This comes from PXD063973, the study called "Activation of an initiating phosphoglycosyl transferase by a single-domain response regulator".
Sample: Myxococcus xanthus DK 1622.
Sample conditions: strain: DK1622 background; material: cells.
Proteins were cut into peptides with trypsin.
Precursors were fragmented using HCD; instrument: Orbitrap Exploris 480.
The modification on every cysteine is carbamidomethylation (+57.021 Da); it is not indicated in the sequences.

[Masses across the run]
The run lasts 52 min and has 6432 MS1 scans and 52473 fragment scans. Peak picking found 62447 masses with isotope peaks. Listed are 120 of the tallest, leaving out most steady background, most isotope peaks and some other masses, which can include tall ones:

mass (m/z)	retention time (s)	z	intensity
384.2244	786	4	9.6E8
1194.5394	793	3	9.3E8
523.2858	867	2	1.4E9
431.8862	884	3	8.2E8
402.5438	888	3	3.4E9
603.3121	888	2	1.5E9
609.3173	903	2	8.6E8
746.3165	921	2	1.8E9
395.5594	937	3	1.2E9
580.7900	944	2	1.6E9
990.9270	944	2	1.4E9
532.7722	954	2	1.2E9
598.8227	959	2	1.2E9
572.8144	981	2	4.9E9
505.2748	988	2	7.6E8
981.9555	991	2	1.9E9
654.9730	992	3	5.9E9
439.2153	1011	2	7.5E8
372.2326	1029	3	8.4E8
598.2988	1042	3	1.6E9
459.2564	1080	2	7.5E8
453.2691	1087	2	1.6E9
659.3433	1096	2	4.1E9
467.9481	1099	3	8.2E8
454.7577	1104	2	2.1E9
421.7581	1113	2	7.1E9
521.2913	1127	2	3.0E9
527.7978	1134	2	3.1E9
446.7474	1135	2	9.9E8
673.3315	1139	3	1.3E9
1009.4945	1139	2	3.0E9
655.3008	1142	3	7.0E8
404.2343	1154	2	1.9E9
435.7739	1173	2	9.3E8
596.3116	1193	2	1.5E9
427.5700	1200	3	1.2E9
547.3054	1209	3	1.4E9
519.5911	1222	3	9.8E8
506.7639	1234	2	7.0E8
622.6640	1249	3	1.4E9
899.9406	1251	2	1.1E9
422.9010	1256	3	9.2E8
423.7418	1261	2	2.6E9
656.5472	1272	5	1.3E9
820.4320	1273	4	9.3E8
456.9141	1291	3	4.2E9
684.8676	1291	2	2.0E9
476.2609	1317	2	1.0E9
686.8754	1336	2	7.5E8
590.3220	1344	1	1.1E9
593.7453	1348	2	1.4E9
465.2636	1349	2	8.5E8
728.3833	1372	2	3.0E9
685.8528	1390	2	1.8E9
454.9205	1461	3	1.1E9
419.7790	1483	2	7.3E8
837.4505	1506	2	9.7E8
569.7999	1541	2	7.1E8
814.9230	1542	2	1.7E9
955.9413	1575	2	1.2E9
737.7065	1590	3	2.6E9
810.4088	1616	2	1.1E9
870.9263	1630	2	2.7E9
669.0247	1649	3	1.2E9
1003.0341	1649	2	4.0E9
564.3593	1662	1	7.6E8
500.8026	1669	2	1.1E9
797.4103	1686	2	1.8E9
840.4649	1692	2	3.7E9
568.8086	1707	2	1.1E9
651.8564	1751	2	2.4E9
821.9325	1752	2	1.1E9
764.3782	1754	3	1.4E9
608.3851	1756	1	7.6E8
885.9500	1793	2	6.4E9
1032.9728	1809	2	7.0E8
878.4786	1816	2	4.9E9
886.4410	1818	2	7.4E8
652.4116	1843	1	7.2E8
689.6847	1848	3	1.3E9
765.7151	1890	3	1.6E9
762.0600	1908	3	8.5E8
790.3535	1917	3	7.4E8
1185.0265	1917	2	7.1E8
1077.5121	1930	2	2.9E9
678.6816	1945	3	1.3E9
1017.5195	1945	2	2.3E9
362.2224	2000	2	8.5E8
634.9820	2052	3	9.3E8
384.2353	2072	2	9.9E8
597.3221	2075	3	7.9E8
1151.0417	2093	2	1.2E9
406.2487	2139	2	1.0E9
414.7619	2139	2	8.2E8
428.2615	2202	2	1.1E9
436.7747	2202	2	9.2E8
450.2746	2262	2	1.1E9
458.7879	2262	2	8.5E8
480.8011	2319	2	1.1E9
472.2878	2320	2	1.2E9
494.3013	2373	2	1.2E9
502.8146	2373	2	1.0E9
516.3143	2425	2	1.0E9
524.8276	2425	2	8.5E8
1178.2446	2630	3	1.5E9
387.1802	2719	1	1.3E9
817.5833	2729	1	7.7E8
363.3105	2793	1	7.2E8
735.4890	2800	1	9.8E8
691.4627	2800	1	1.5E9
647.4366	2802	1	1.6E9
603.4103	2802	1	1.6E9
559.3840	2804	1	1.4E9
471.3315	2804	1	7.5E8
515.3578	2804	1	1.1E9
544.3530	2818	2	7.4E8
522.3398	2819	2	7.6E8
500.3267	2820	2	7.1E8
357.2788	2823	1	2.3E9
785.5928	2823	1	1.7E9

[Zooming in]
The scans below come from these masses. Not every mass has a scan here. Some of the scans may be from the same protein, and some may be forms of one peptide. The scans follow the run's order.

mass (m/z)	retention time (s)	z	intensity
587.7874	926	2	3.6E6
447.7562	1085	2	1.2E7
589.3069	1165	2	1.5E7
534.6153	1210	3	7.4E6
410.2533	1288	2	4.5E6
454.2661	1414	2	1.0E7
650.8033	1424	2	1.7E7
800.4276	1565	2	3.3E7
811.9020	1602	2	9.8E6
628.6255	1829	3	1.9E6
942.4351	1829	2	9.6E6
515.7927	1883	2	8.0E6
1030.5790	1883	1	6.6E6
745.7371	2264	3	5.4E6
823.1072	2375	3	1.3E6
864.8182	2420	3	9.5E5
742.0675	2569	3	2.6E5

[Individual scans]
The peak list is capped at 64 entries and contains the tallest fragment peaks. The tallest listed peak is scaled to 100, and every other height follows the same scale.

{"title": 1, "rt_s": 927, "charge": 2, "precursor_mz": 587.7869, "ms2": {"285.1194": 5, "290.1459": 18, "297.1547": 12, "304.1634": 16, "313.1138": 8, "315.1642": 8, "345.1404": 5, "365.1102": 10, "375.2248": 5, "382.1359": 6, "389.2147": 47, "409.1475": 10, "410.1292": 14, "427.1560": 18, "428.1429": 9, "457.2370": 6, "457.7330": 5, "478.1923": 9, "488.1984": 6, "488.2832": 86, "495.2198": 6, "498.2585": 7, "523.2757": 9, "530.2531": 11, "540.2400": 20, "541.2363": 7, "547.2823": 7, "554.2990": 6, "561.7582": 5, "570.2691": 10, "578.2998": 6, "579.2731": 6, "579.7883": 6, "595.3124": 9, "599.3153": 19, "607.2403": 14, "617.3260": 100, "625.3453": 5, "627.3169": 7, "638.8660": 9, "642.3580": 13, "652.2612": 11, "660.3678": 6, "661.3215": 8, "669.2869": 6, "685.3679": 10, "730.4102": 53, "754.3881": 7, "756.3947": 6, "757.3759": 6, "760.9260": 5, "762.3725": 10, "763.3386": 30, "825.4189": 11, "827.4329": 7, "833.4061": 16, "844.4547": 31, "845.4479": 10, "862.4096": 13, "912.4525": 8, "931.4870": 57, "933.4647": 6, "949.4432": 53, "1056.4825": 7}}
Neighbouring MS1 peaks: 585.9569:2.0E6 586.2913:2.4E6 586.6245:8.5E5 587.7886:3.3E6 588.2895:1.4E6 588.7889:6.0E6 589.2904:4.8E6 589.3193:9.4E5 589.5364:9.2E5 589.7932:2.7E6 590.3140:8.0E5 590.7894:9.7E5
Putative IDs:
#1 ENSNLEVVDR, 0.99
Identified fragments:
- 290.15: y(2)
- 297.15: internal SNL-H2O
- 313.11: b(3)-H2O
- 315.16: internal SNL
- 389.21: y(3)
- 427.16: b(4)-H2O
- 428.14: b(4)-NH3
- 457.24: y(8)-H2O++
- 457.73: y(8)-NH3++
- 488.28: y(4)
- 540.24: b(5)-H2O
- 579.27: precursor-NH3++
- 599.32: y(5)-H2O
- 617.33: y(5)
- 669.29: b(6)-H2O
- 730.41: y(6)
- 827.43: y(7)-NH3
- 844.45: y(7)
- 931.49: y(8)

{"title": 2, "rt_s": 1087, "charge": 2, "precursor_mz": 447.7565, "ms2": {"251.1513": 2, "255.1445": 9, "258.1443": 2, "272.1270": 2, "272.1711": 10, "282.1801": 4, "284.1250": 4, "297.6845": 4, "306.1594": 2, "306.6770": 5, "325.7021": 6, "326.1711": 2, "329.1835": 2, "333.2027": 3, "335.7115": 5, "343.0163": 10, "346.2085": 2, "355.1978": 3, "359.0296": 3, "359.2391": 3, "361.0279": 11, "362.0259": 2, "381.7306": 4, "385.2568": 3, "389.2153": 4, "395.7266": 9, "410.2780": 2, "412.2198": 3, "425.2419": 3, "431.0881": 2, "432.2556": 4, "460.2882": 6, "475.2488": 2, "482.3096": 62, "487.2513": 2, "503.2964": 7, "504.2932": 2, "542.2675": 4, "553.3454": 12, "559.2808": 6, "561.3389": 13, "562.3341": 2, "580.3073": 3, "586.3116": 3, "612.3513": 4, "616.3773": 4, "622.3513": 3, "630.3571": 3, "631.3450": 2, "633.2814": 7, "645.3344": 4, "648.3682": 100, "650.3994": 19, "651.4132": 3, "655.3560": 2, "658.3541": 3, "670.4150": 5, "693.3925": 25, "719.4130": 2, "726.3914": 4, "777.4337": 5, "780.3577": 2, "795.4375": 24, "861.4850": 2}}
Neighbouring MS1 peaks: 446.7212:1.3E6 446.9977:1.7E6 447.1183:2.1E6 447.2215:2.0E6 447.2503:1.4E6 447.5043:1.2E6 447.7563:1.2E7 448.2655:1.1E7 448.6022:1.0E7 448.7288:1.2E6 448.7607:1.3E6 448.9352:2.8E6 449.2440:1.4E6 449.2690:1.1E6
Putative IDs:
#1 VFSTTLAR, 0.99
Identified fragments:
- 359.24: y(3)
- 389.22: y(7)-H2O++
- 460.29: y(4)
- 561.34: y(5)
- 630.36: y(6)-H2O
- 631.35: b(6)-H2O
- 648.37: y(6)
- 777.43: y(7)-H2O
- 795.44: y(7)
Looks chimeric with: GPEKPLAPAPLPR/3 at m/z 448.27, with y(2) 272.17, b(3) 284.13, y(3) 385.26, b(4) 412.22, y(4) 482.31, y(5) 553.35, y(6) 650.40, b(7) 693.39, b(9) 861.49

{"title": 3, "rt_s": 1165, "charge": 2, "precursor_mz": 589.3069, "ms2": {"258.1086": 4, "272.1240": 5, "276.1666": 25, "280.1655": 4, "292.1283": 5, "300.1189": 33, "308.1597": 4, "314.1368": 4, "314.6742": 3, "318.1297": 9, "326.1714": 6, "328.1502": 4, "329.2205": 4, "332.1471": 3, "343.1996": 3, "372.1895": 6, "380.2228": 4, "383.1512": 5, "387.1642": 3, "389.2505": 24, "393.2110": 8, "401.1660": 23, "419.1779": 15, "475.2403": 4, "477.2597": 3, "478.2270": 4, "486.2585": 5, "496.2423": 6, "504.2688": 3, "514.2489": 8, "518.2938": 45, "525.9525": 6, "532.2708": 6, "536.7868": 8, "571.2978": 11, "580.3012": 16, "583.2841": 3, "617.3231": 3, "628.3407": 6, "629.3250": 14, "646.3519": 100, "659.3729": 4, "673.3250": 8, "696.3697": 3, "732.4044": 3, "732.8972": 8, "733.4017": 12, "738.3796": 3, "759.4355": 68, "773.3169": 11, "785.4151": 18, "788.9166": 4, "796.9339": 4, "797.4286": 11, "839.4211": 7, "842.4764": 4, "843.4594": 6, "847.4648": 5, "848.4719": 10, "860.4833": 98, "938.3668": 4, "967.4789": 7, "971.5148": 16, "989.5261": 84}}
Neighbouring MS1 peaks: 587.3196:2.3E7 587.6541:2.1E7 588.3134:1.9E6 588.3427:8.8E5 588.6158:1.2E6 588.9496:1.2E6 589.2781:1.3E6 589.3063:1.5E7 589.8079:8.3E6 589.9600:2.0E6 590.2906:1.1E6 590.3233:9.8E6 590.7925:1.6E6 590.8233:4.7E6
Putative IDs:
#1 STETLQELTR, 0.99
Identified fragments:
- 258.11: internal QE
- 276.17: y(2)
- 300.12: b(3)-H2O
- 314.14: internal TET-H2O
- 314.67: y(5)-H2O++
- 318.13: b(3)
- 332.15: internal TET
- 343.20: internal TLQ
- 380.22: y(6)++
- 389.25: y(3)
- 401.17: b(4)-H2O
- 419.18: b(4)
- 486.26: y(8)-H2O++
- 514.25: b(5)-H2O
- 518.29: y(4)
- 536.79: y(9)-H2O++
- 580.30: precursor-H2O++
- 628.34: y(5)-H2O
- 629.33: y(5)-NH3
- 646.35: y(5)
- 759.44: y(6)
- 842.48: y(7)-H2O
- 843.46: y(7)-NH3
- 860.48: y(7)
- 971.51: y(8)-H2O
- 989.53: y(8)

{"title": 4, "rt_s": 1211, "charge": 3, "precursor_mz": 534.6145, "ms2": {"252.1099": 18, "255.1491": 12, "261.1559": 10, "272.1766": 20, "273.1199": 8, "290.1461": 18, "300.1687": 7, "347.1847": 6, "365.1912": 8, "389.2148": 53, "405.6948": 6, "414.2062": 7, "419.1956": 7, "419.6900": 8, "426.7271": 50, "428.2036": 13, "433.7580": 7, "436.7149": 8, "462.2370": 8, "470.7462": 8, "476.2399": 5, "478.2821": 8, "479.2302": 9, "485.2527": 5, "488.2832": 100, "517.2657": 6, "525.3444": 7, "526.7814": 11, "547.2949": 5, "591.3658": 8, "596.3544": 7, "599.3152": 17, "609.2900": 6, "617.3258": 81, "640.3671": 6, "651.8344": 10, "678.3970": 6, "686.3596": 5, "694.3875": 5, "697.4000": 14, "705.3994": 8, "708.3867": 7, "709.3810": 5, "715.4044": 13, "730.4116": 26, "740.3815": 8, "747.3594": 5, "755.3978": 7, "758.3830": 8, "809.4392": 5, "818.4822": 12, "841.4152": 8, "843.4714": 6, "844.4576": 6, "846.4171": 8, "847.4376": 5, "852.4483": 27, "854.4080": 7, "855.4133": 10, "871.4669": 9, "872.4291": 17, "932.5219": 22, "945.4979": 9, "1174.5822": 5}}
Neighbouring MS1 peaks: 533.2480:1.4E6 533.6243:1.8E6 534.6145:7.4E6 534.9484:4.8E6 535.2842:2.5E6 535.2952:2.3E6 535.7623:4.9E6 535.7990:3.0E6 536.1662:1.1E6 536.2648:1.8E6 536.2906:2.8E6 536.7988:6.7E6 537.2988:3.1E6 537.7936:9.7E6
Against scan 1, this peptide measures about 427.26 Da heavier. The peaks in common include scan 1's y(2), y(3), y(4), y(5), y(6) and y(7).
Putative IDs:
#1 WLKENSNLEVVDR, 0.99
Identified fragments:
- 272.18: a(2)
- 273.12: y(2)-NH3
- 290.15: y(2)
- 300.17: b(2)
- 389.21: y(3)
- 428.20: b(7)-NH3++
- 436.71: b(7)++
- 488.28: y(4)
- 599.32: y(5)-H2O
- 617.33: y(5)
- 651.83: y(11)++
- 708.39: y(12)++
- 730.41: y(6)
- 740.38: b(6)-H2O
- 758.38: b(6)
- 844.46: y(7)
- 854.41: b(7)-H2O
- 855.41: b(7)-NH3
- 872.43: b(7)
- 1174.58: y(10)
Looks chimeric with: HNLLLSMNK/2 at m/z 535.29, with b(2) 252.11, y(2) 261.16, b(3) 365.19, y(4) 479.23, b(5) 591.37, b(6) 678.40, y(6) 705.40, b(7) 809.44, y(7) 818.48, y(8) 932.52

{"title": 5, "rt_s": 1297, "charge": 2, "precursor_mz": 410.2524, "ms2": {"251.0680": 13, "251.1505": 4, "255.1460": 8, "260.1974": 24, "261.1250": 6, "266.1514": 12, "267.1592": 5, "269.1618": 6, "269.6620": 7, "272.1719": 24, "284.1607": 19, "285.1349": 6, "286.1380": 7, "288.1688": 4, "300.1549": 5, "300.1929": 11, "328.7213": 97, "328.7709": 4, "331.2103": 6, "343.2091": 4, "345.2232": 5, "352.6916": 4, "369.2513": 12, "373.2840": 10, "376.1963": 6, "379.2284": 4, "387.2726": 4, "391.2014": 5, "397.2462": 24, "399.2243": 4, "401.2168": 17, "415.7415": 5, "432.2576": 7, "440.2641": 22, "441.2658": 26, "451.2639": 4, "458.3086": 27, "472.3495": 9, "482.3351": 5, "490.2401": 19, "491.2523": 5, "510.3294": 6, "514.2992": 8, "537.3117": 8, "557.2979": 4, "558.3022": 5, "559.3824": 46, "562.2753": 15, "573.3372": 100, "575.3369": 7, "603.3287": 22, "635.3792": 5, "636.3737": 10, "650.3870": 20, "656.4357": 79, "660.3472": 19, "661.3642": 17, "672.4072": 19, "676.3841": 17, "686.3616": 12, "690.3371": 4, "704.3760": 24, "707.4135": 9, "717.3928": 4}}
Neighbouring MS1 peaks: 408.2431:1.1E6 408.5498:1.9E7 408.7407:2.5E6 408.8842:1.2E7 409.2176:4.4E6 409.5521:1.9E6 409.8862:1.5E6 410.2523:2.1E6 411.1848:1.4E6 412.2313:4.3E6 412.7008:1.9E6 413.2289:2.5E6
Putative IDs:
#1 YPSVILK, 0.98
Identified fragments:
- 260.20: y(2)
- 261.13: b(2)
- 266.15: internal PSV-H2O
- 284.16: internal PSV
- 300.19: internal SVI
- 328.72: y(6)++
- 373.28: y(3)
- 397.25: internal PSVI
- 472.35: y(4)
- 510.33: internal PSVIL
- 559.38: y(5)
- 656.44: y(6)

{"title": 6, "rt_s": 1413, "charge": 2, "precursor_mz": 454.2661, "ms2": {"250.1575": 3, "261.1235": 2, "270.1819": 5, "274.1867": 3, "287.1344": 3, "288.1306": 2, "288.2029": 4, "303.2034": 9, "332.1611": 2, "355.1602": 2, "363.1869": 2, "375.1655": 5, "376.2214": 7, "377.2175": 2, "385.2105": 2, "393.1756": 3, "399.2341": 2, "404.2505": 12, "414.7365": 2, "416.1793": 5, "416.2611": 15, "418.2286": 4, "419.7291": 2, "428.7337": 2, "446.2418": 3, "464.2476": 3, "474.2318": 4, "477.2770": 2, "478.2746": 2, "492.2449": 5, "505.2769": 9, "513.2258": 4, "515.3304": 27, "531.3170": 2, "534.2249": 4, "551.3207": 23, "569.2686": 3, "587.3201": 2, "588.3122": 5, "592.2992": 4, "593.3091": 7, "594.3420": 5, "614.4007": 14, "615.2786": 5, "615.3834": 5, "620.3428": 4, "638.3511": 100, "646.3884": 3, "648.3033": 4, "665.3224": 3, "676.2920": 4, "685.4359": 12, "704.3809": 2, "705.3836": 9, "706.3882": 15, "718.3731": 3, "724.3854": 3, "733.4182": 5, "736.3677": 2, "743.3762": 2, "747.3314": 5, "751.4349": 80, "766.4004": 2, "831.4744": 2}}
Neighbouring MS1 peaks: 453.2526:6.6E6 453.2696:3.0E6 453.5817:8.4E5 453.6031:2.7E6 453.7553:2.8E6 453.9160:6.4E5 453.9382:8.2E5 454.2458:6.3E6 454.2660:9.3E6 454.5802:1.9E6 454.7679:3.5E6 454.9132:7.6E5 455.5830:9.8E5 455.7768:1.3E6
Putative IDs:
#1 GVISFTGVK, 0.99
Identified fragments:
- 270.18: b(3)
- 303.20: y(3)
- 376.22: y(7)++
- 393.18: internal SFTG
- 404.25: y(4)
- 551.32: y(5)
- 587.32: b(6)-H2O
- 620.34: y(6)-H2O
- 638.35: y(6)
- 733.42: y(7)-H2O
- 751.43: y(7)
Looks chimeric with: TGQEPYAVVQLR/3 at m/z 454.25, with b(3) 287.13, y(2) 288.20, b(4) 416.18, y(3) 416.26, y(4) 515.33, y(5) 614.40, b(6) 676.29, y(6) 685.44, b(7) 747.33

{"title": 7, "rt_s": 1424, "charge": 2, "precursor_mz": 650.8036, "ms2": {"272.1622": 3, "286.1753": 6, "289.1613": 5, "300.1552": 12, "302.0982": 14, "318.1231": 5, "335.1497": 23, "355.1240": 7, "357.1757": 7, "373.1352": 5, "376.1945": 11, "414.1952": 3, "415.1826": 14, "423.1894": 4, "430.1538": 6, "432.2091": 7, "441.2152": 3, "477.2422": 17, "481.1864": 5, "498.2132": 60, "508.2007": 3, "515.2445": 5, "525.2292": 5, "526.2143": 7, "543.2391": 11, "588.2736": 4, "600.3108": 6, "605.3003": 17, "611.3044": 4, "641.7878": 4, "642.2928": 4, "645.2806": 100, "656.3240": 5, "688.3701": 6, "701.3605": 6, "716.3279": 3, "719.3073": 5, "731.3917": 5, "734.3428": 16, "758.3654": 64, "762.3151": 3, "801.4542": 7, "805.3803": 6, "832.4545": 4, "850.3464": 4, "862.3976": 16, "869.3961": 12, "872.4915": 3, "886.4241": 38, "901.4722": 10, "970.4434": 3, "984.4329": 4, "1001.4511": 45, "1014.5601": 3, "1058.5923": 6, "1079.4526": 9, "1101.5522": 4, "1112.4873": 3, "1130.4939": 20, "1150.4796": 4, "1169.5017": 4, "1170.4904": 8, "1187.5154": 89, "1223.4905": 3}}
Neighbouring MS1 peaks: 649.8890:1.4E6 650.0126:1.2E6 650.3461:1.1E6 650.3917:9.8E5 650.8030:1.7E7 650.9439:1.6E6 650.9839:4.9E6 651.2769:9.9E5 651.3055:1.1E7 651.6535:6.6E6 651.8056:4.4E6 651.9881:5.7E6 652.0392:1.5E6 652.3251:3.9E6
Putative IDs:
#1 IGEDQLFYCR, 0.99
Identified fragments:
- 272.16: a(3)
- 300.16: b(3)
- 302.10: internal GED
- 318.12: y(2)-NH3
- 335.15: y(2)
- 355.12: internal EDQ-H2O
- 357.18: internal DQL
- 373.14: internal EDQ
- 415.18: b(4)
- 430.15: internal GEDQ
- 481.19: y(3)-NH3
- 498.21: y(3)
- 515.24: a(5)
- 525.23: b(5)-H2O
- 526.21: b(5)-NH3
- 543.24: b(5)
- 642.29: precursor-NH3++
- 645.28: y(4)
- 656.32: b(6)
- 758.37: y(5)
- 869.40: y(6)-NH3
- 886.42: y(6)
- 984.43: y(7)-NH3
- 1001.45: y(7)
- 1112.49: y(8)-H2O
- 1130.49: y(8)
- 1169.50: y(9)-H2O
- 1170.49: y(9)-NH3
- 1187.52: y(9)
Looks chimeric with: MKLTDVLAGCGAEQTSGGR/3 at m/z 650.98, with y(3) 289.16, y(4) 376.19, y(5) 477.24, y(6) 605.30, b(6) 688.37, y(7) 734.34, b(7) 801.45, y(8) 805.38, y(9) 862.40, b(8) 872.49, y(11) 1079.45

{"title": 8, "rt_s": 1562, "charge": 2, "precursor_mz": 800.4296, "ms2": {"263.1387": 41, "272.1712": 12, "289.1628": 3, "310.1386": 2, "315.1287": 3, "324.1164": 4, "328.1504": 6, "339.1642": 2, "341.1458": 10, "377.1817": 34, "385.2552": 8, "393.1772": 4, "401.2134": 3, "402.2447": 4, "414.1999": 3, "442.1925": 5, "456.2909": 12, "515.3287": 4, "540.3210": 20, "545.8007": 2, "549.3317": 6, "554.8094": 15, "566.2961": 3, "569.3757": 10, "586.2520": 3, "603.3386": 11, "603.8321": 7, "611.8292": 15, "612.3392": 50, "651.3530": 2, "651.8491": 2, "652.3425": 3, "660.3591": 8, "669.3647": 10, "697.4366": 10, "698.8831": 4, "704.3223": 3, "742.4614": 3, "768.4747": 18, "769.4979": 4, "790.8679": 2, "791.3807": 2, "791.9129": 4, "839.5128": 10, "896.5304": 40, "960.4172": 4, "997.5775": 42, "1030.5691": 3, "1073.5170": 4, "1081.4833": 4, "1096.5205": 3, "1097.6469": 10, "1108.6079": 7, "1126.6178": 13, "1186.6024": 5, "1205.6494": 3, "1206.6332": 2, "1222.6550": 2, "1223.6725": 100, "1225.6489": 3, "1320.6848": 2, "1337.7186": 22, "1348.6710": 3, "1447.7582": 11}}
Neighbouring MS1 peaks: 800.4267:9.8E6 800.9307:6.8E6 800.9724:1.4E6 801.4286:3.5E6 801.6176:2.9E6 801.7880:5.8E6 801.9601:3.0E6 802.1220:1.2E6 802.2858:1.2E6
Putative IDs: unassigned

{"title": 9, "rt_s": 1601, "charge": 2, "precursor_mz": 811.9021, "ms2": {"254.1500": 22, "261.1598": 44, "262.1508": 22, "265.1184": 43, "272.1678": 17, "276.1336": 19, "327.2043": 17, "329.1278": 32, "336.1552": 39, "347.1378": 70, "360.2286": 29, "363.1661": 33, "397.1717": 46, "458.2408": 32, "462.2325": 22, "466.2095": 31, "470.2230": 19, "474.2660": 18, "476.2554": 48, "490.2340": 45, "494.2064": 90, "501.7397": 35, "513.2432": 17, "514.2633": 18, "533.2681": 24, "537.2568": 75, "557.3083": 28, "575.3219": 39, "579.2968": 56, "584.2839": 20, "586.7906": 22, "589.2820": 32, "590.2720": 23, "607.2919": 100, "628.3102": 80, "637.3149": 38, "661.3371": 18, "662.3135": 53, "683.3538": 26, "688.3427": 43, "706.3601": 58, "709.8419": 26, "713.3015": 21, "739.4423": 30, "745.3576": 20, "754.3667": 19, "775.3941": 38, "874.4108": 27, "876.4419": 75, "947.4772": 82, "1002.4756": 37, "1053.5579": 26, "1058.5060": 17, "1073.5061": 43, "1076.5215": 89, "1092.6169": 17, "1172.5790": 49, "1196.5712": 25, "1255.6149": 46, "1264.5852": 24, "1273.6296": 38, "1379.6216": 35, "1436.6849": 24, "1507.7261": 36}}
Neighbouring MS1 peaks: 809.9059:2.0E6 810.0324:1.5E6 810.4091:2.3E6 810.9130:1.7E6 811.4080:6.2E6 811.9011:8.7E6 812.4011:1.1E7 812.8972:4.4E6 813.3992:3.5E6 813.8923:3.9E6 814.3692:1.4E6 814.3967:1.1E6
Putative IDs:
#1 TMKEPTWQAVTYAP, 0.99
Identified fragments:
- 336.16: internal TYA
- 490.23: b(4)
- 501.74: b(8)++
- 513.24: internal PTWQ
- 537.26: b(9)++
- 584.28: internal PTWQA
- 586.79: b(10)++
- 628.31: b(11)-H2O++
- 637.31: b(11)++
- 683.35: internal PTWQAV
- 688.34: b(6)
- 709.84: b(12)-H2O++
- 745.36: b(13)-H2O++
- 754.37: b(13)++
- 874.41: b(7)
- 1002.48: b(8)
- 1073.51: b(9)
- 1172.58: b(10)
- 1255.61: b(11)-H2O
- 1273.63: b(11)
- 1436.68: b(12)
- 1507.73: b(13)

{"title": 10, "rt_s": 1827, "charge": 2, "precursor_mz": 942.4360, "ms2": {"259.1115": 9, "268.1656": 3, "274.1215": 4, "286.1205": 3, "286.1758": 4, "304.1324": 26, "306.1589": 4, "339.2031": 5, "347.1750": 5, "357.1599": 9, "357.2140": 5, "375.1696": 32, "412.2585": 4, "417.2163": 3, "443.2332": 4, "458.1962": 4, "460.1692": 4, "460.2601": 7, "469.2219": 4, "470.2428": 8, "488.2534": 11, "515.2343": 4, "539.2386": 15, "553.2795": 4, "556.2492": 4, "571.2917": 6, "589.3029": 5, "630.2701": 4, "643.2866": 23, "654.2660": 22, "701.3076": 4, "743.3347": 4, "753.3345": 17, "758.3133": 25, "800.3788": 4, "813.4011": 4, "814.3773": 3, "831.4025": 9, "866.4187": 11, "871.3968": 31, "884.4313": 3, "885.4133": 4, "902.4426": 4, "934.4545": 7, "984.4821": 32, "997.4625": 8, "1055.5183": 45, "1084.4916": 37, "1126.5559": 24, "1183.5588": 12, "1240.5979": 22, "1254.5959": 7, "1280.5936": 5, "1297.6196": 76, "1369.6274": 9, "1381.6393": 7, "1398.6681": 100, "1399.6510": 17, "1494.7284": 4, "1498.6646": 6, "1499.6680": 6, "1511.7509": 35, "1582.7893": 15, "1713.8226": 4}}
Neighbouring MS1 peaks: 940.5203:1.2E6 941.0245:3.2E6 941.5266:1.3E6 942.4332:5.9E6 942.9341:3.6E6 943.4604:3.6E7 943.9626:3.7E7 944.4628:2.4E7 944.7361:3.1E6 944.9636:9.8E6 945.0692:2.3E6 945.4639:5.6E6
Putative IDs:
#1 GISQEDAVSMIVN[+0.9840]GFCR, 0.99
Identified fragments:
- 539.24: y(4)
- 630.27: b(6)
- 654.27: y(5)
- 701.31: b(7)
- 753.33: y(6)
- 800.38: b(8)
- 866.42: y(7)
- 997.46: y(8)
- 1084.49: y(9)
- 1183.56: y(10)
- 1254.60: y(11)
- 1369.63: y(12)
- 1498.66: y(13)
- 1499.67: y(13) isotope

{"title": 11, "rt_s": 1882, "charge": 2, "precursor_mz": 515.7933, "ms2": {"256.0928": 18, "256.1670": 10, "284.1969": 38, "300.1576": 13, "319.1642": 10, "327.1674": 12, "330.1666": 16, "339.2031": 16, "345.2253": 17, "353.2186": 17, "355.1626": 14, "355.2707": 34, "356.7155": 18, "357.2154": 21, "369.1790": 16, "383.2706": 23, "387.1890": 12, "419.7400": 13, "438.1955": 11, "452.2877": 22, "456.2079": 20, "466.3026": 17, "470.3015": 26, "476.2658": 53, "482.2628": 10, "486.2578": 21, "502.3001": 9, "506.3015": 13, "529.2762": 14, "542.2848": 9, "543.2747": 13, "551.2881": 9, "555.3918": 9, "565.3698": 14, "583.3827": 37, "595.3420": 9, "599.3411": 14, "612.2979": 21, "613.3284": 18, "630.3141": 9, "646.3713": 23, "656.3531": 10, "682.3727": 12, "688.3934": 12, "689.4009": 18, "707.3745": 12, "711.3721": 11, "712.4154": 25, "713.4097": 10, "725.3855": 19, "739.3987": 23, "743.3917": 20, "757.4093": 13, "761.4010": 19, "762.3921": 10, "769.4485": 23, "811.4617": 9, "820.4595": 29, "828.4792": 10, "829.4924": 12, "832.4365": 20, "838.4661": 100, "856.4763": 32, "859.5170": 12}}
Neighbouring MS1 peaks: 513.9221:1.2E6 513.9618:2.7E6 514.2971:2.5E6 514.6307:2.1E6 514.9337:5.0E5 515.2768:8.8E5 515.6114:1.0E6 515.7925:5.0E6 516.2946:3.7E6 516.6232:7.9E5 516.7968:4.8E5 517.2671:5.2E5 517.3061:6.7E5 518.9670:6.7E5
Putative IDs:
#1 LLGVSLEGSVG, 0.99
Identified fragments:
- 284.20: b(3)
- 300.16: internal LEG
- 319.16: y(4)
- 330.17: internal SLE
- 355.27: a(4)
- 357.22: internal LGVS
- 383.27: b(4)
- 387.19: internal SLEG
- 452.29: b(5)-H2O
- 470.30: b(5)
- 543.27: y(6)-H2O
- 555.39: a(6)
- 565.37: b(6)-H2O
- 583.38: b(6)
- 630.31: y(7)-H2O
- 712.42: b(7)
- 769.45: b(8)
- 828.48: a(9)
- 838.47: b(9)-H2O
- 856.48: b(9)

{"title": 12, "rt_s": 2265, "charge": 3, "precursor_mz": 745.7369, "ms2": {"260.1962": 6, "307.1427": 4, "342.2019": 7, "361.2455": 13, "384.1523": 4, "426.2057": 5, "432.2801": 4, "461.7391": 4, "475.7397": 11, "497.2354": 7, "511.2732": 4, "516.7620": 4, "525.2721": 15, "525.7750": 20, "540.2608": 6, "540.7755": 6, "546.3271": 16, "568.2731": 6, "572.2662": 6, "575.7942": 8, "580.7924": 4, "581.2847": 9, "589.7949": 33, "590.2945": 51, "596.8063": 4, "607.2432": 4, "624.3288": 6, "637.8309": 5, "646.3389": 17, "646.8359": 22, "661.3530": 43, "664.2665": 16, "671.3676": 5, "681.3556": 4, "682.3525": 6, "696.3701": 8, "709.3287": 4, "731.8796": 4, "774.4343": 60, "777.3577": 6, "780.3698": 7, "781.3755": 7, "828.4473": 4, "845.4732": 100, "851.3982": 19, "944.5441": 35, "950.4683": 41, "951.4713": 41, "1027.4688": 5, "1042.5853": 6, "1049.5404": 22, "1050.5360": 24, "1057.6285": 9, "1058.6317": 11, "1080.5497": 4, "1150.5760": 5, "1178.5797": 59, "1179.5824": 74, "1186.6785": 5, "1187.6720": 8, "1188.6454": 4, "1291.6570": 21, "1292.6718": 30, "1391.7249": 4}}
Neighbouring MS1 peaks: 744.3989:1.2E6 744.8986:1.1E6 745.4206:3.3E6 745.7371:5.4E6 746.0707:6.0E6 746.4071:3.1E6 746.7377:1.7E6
Putative IDs:
#1 DTNQLHAAVVELVALDNATIK, 0.99
Identified fragments:
- 260.20: y(2)
- 342.20: internal VEL
- 361.25: y(3)
- 426.21: b(8)++
- 432.28: y(4)
- 475.74: b(9)++
- 516.76: b(10)-NH3++
- 525.27: b(10)++
- 525.78: b(10)++ isotope
- 546.33: y(5)
- 572.27: b(5)
- 580.79: b(11)-H2O++
- 581.28: b(11)-NH3++
- 589.79: b(11)++
- 637.83: b(12)-NH3++
- 646.34: b(12)++
- 646.84: b(12)++ isotope
- 661.35: y(6)
- 709.33: b(6)
- 774.43: y(7)
- 780.37: b(7)
- 828.45: y(8)-NH3
- 845.47: y(8)
- 851.40: b(8)
- 944.54: y(9)
- 950.47: b(9)
- 951.47: b(9) isotope
- 1049.54: b(10)
- 1050.54: b(10) isotope
- 1057.63: y(10)
- 1058.63: y(10) isotope
- 1178.58: b(11)
- 1179.58: b(11) isotope
- 1186.68: y(11)
- 1291.66: b(12)

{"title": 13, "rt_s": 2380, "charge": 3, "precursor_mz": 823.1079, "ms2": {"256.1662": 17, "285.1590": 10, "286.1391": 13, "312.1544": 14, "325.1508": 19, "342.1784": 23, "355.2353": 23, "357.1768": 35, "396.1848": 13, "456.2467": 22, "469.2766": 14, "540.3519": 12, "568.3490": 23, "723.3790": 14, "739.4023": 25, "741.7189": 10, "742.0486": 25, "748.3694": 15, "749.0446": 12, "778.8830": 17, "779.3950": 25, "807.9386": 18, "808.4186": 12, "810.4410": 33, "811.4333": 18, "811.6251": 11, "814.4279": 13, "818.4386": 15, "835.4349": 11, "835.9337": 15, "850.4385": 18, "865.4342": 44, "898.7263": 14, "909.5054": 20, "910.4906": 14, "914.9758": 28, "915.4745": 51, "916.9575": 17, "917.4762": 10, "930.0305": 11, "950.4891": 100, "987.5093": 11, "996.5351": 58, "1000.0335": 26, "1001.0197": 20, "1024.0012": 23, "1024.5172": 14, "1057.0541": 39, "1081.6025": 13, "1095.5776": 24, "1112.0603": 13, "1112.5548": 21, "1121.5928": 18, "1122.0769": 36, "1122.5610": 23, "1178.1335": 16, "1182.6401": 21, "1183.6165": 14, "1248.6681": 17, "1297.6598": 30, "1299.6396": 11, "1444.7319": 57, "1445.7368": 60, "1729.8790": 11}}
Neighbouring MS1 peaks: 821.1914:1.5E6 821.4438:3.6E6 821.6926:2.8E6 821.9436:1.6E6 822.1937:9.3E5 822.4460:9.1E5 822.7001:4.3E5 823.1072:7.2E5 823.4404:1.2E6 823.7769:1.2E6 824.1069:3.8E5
Putative IDs:
#1 LLQNVAVDAVFDSVSVATTFKDK, 0.99
Identified fragments:
- 285.16: internal NVA
- 286.14: internal AVD
- 342.18: internal QNV
- 355.24: b(3)
- 357.18: internal AVDA
- 469.28: b(4)
- 540.35: a(5)
- 568.35: b(5)
- 739.40: y(6)
- 810.44: y(7)
- 865.43: y(16)++
- 909.51: y(8)
- 914.98: y(17)++
- 915.47: y(17)++ isotope
- 950.49: y(18)++
- 996.54: y(9)
- 1000.03: y(19)++
- 1057.05: y(20)++
- 1112.06: y(21)-H2O++
- 1112.55: y(21)-NH3++
- 1182.64: y(11)
- 1297.66: y(12)
- 1444.73: y(13)
- 1445.74: y(13) isotope
- 1729.88: y(16)

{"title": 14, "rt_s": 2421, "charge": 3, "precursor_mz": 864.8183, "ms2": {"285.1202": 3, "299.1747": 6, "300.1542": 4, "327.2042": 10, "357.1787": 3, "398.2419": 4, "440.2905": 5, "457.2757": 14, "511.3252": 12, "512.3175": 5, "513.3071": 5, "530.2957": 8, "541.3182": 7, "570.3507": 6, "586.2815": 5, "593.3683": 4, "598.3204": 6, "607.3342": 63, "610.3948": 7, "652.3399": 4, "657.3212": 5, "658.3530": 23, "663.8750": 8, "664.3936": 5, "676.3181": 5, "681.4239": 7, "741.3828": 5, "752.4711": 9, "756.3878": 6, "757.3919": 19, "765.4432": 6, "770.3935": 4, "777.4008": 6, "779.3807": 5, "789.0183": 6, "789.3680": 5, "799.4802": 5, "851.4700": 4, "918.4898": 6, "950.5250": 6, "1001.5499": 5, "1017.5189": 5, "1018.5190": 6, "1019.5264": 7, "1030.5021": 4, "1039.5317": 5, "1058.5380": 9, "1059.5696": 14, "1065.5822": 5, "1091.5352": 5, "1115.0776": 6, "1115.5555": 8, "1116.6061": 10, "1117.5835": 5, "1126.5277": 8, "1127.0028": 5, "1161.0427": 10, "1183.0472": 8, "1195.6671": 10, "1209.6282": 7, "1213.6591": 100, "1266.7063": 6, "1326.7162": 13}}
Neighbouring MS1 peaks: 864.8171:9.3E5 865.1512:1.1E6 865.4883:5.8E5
Putative IDs:
#1 LVNLAVAASELGGALPGPYTQLPNVK, 0.99
Identified fragments:
- 300.15: internal ELG
- 327.20: b(3)
- 357.18: internal ELGG
- 398.24: internal VNLA
- 440.29: b(4)
- 457.28: y(4)
- 511.33: b(5)
- 530.30: y(9)++
- 570.35: y(5)
- 593.37: b(6)-NH3
- 598.32: y(11)-H2O++
- 607.33: y(11)++
- 610.39: b(6)
- 663.88: y(12)++
- 664.39: b(7)-NH3
- 681.42: b(7)
- 752.47: b(8)
- 799.48: y(7)
- 950.53: b(10)-H2O
- 1059.57: y(9)
- 1116.61: y(10)
- 1195.67: b(13)
- 1213.66: y(11)
- 1266.71: b(14)
- 1326.72: y(12)

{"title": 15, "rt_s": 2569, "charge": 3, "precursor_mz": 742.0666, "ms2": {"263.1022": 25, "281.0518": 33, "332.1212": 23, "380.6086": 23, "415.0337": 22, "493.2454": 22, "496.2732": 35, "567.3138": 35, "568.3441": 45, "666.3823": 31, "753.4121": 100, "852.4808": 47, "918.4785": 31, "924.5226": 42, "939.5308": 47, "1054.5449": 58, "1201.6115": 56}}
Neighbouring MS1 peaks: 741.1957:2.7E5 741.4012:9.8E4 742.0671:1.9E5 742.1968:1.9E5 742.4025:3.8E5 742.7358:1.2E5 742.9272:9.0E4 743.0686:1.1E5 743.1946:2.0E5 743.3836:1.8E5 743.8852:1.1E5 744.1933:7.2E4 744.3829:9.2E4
Against scan 13, the neutral mass is about 243.12 Da lighter. Recurring here: that scan's b(5). Moved by the same mass: that scan's y(6) to 496.27 (y(4) here), y(7) to 567.31 (y(5) here), y(8) to 666.38 (y(6) here), y(9) to 753.41 (y(7) here), y(11) to 939.53 (y(9) here).
Putative IDs:
#1 LLQNVAVDAVFDSVSVATTFK, 0.99
Identified fragments:
- 263.10: internal FD
- 496.27: y(4)
- 567.31: y(5)
- 568.34: b(5)
- 666.38: y(6)
- 753.41: y(7)
- 852.48: y(8)
- 924.52: b(9)
- 939.53: y(9)
- 1054.54: y(10)
- 1201.61: y(11)

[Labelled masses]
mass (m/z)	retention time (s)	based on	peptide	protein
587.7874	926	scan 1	ENSNLEVVDR	Uncharacterized protein (Q1D005)
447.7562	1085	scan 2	VFSTTLAR	Uncharacterized protein (Q1D005)
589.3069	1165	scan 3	STETLQELTR	sufB
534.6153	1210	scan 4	WLKENSNLEVVDR	Uncharacterized protein (Q1D005)
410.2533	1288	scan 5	YPSVILK	sufB
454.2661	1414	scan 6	GVISFTGVK	Uncharacterized protein (Q1D005)
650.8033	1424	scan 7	IGEDQLFYCR	sufB
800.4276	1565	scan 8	unknown	-
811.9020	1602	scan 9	TMKEPTWQAVTYAP	sufB
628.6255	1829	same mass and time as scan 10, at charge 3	GISQEDAVSMIVN[+0.9840]GFCR	sufB
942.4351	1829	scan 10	GISQEDAVSMIVN[+0.9840]GFCR	sufB
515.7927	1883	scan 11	LLGVSLEGSVG	sufB
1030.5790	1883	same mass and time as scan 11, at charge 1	LLGVSLEGSVG	sufB
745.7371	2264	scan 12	DTNQLHAAVVELVALDNATIK	sufB
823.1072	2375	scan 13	LLQNVAVDAVFDSVSVATTFKDK	sufB
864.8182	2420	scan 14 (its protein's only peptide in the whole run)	LVNLAVAASELGGALPGPYTQLPNVK	Fungal lipase-type domain-containing protein (Q1D6U2) (rests on one peptide)
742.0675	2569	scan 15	LLQNVAVDAVFDSVSVATTFK	sufB

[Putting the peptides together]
- Scans 1, 2, 4 and 6: 4 peptides of Uncharacterized protein (MXAN_5881, Q1D005). These scans cover residues 7-23 and 35-47 of its 70 residues.
- Scans 3, 5, 7, 9, 10, 11, 12, 13 and 15: 9 peptides of FeS assembly protein SufB (sufB, Q1DD60). These scans cover residues 2-11, 62-75, 119-141, 243-263, 312-318, 423-432, 435-451 and 468-478 of its 478 residues.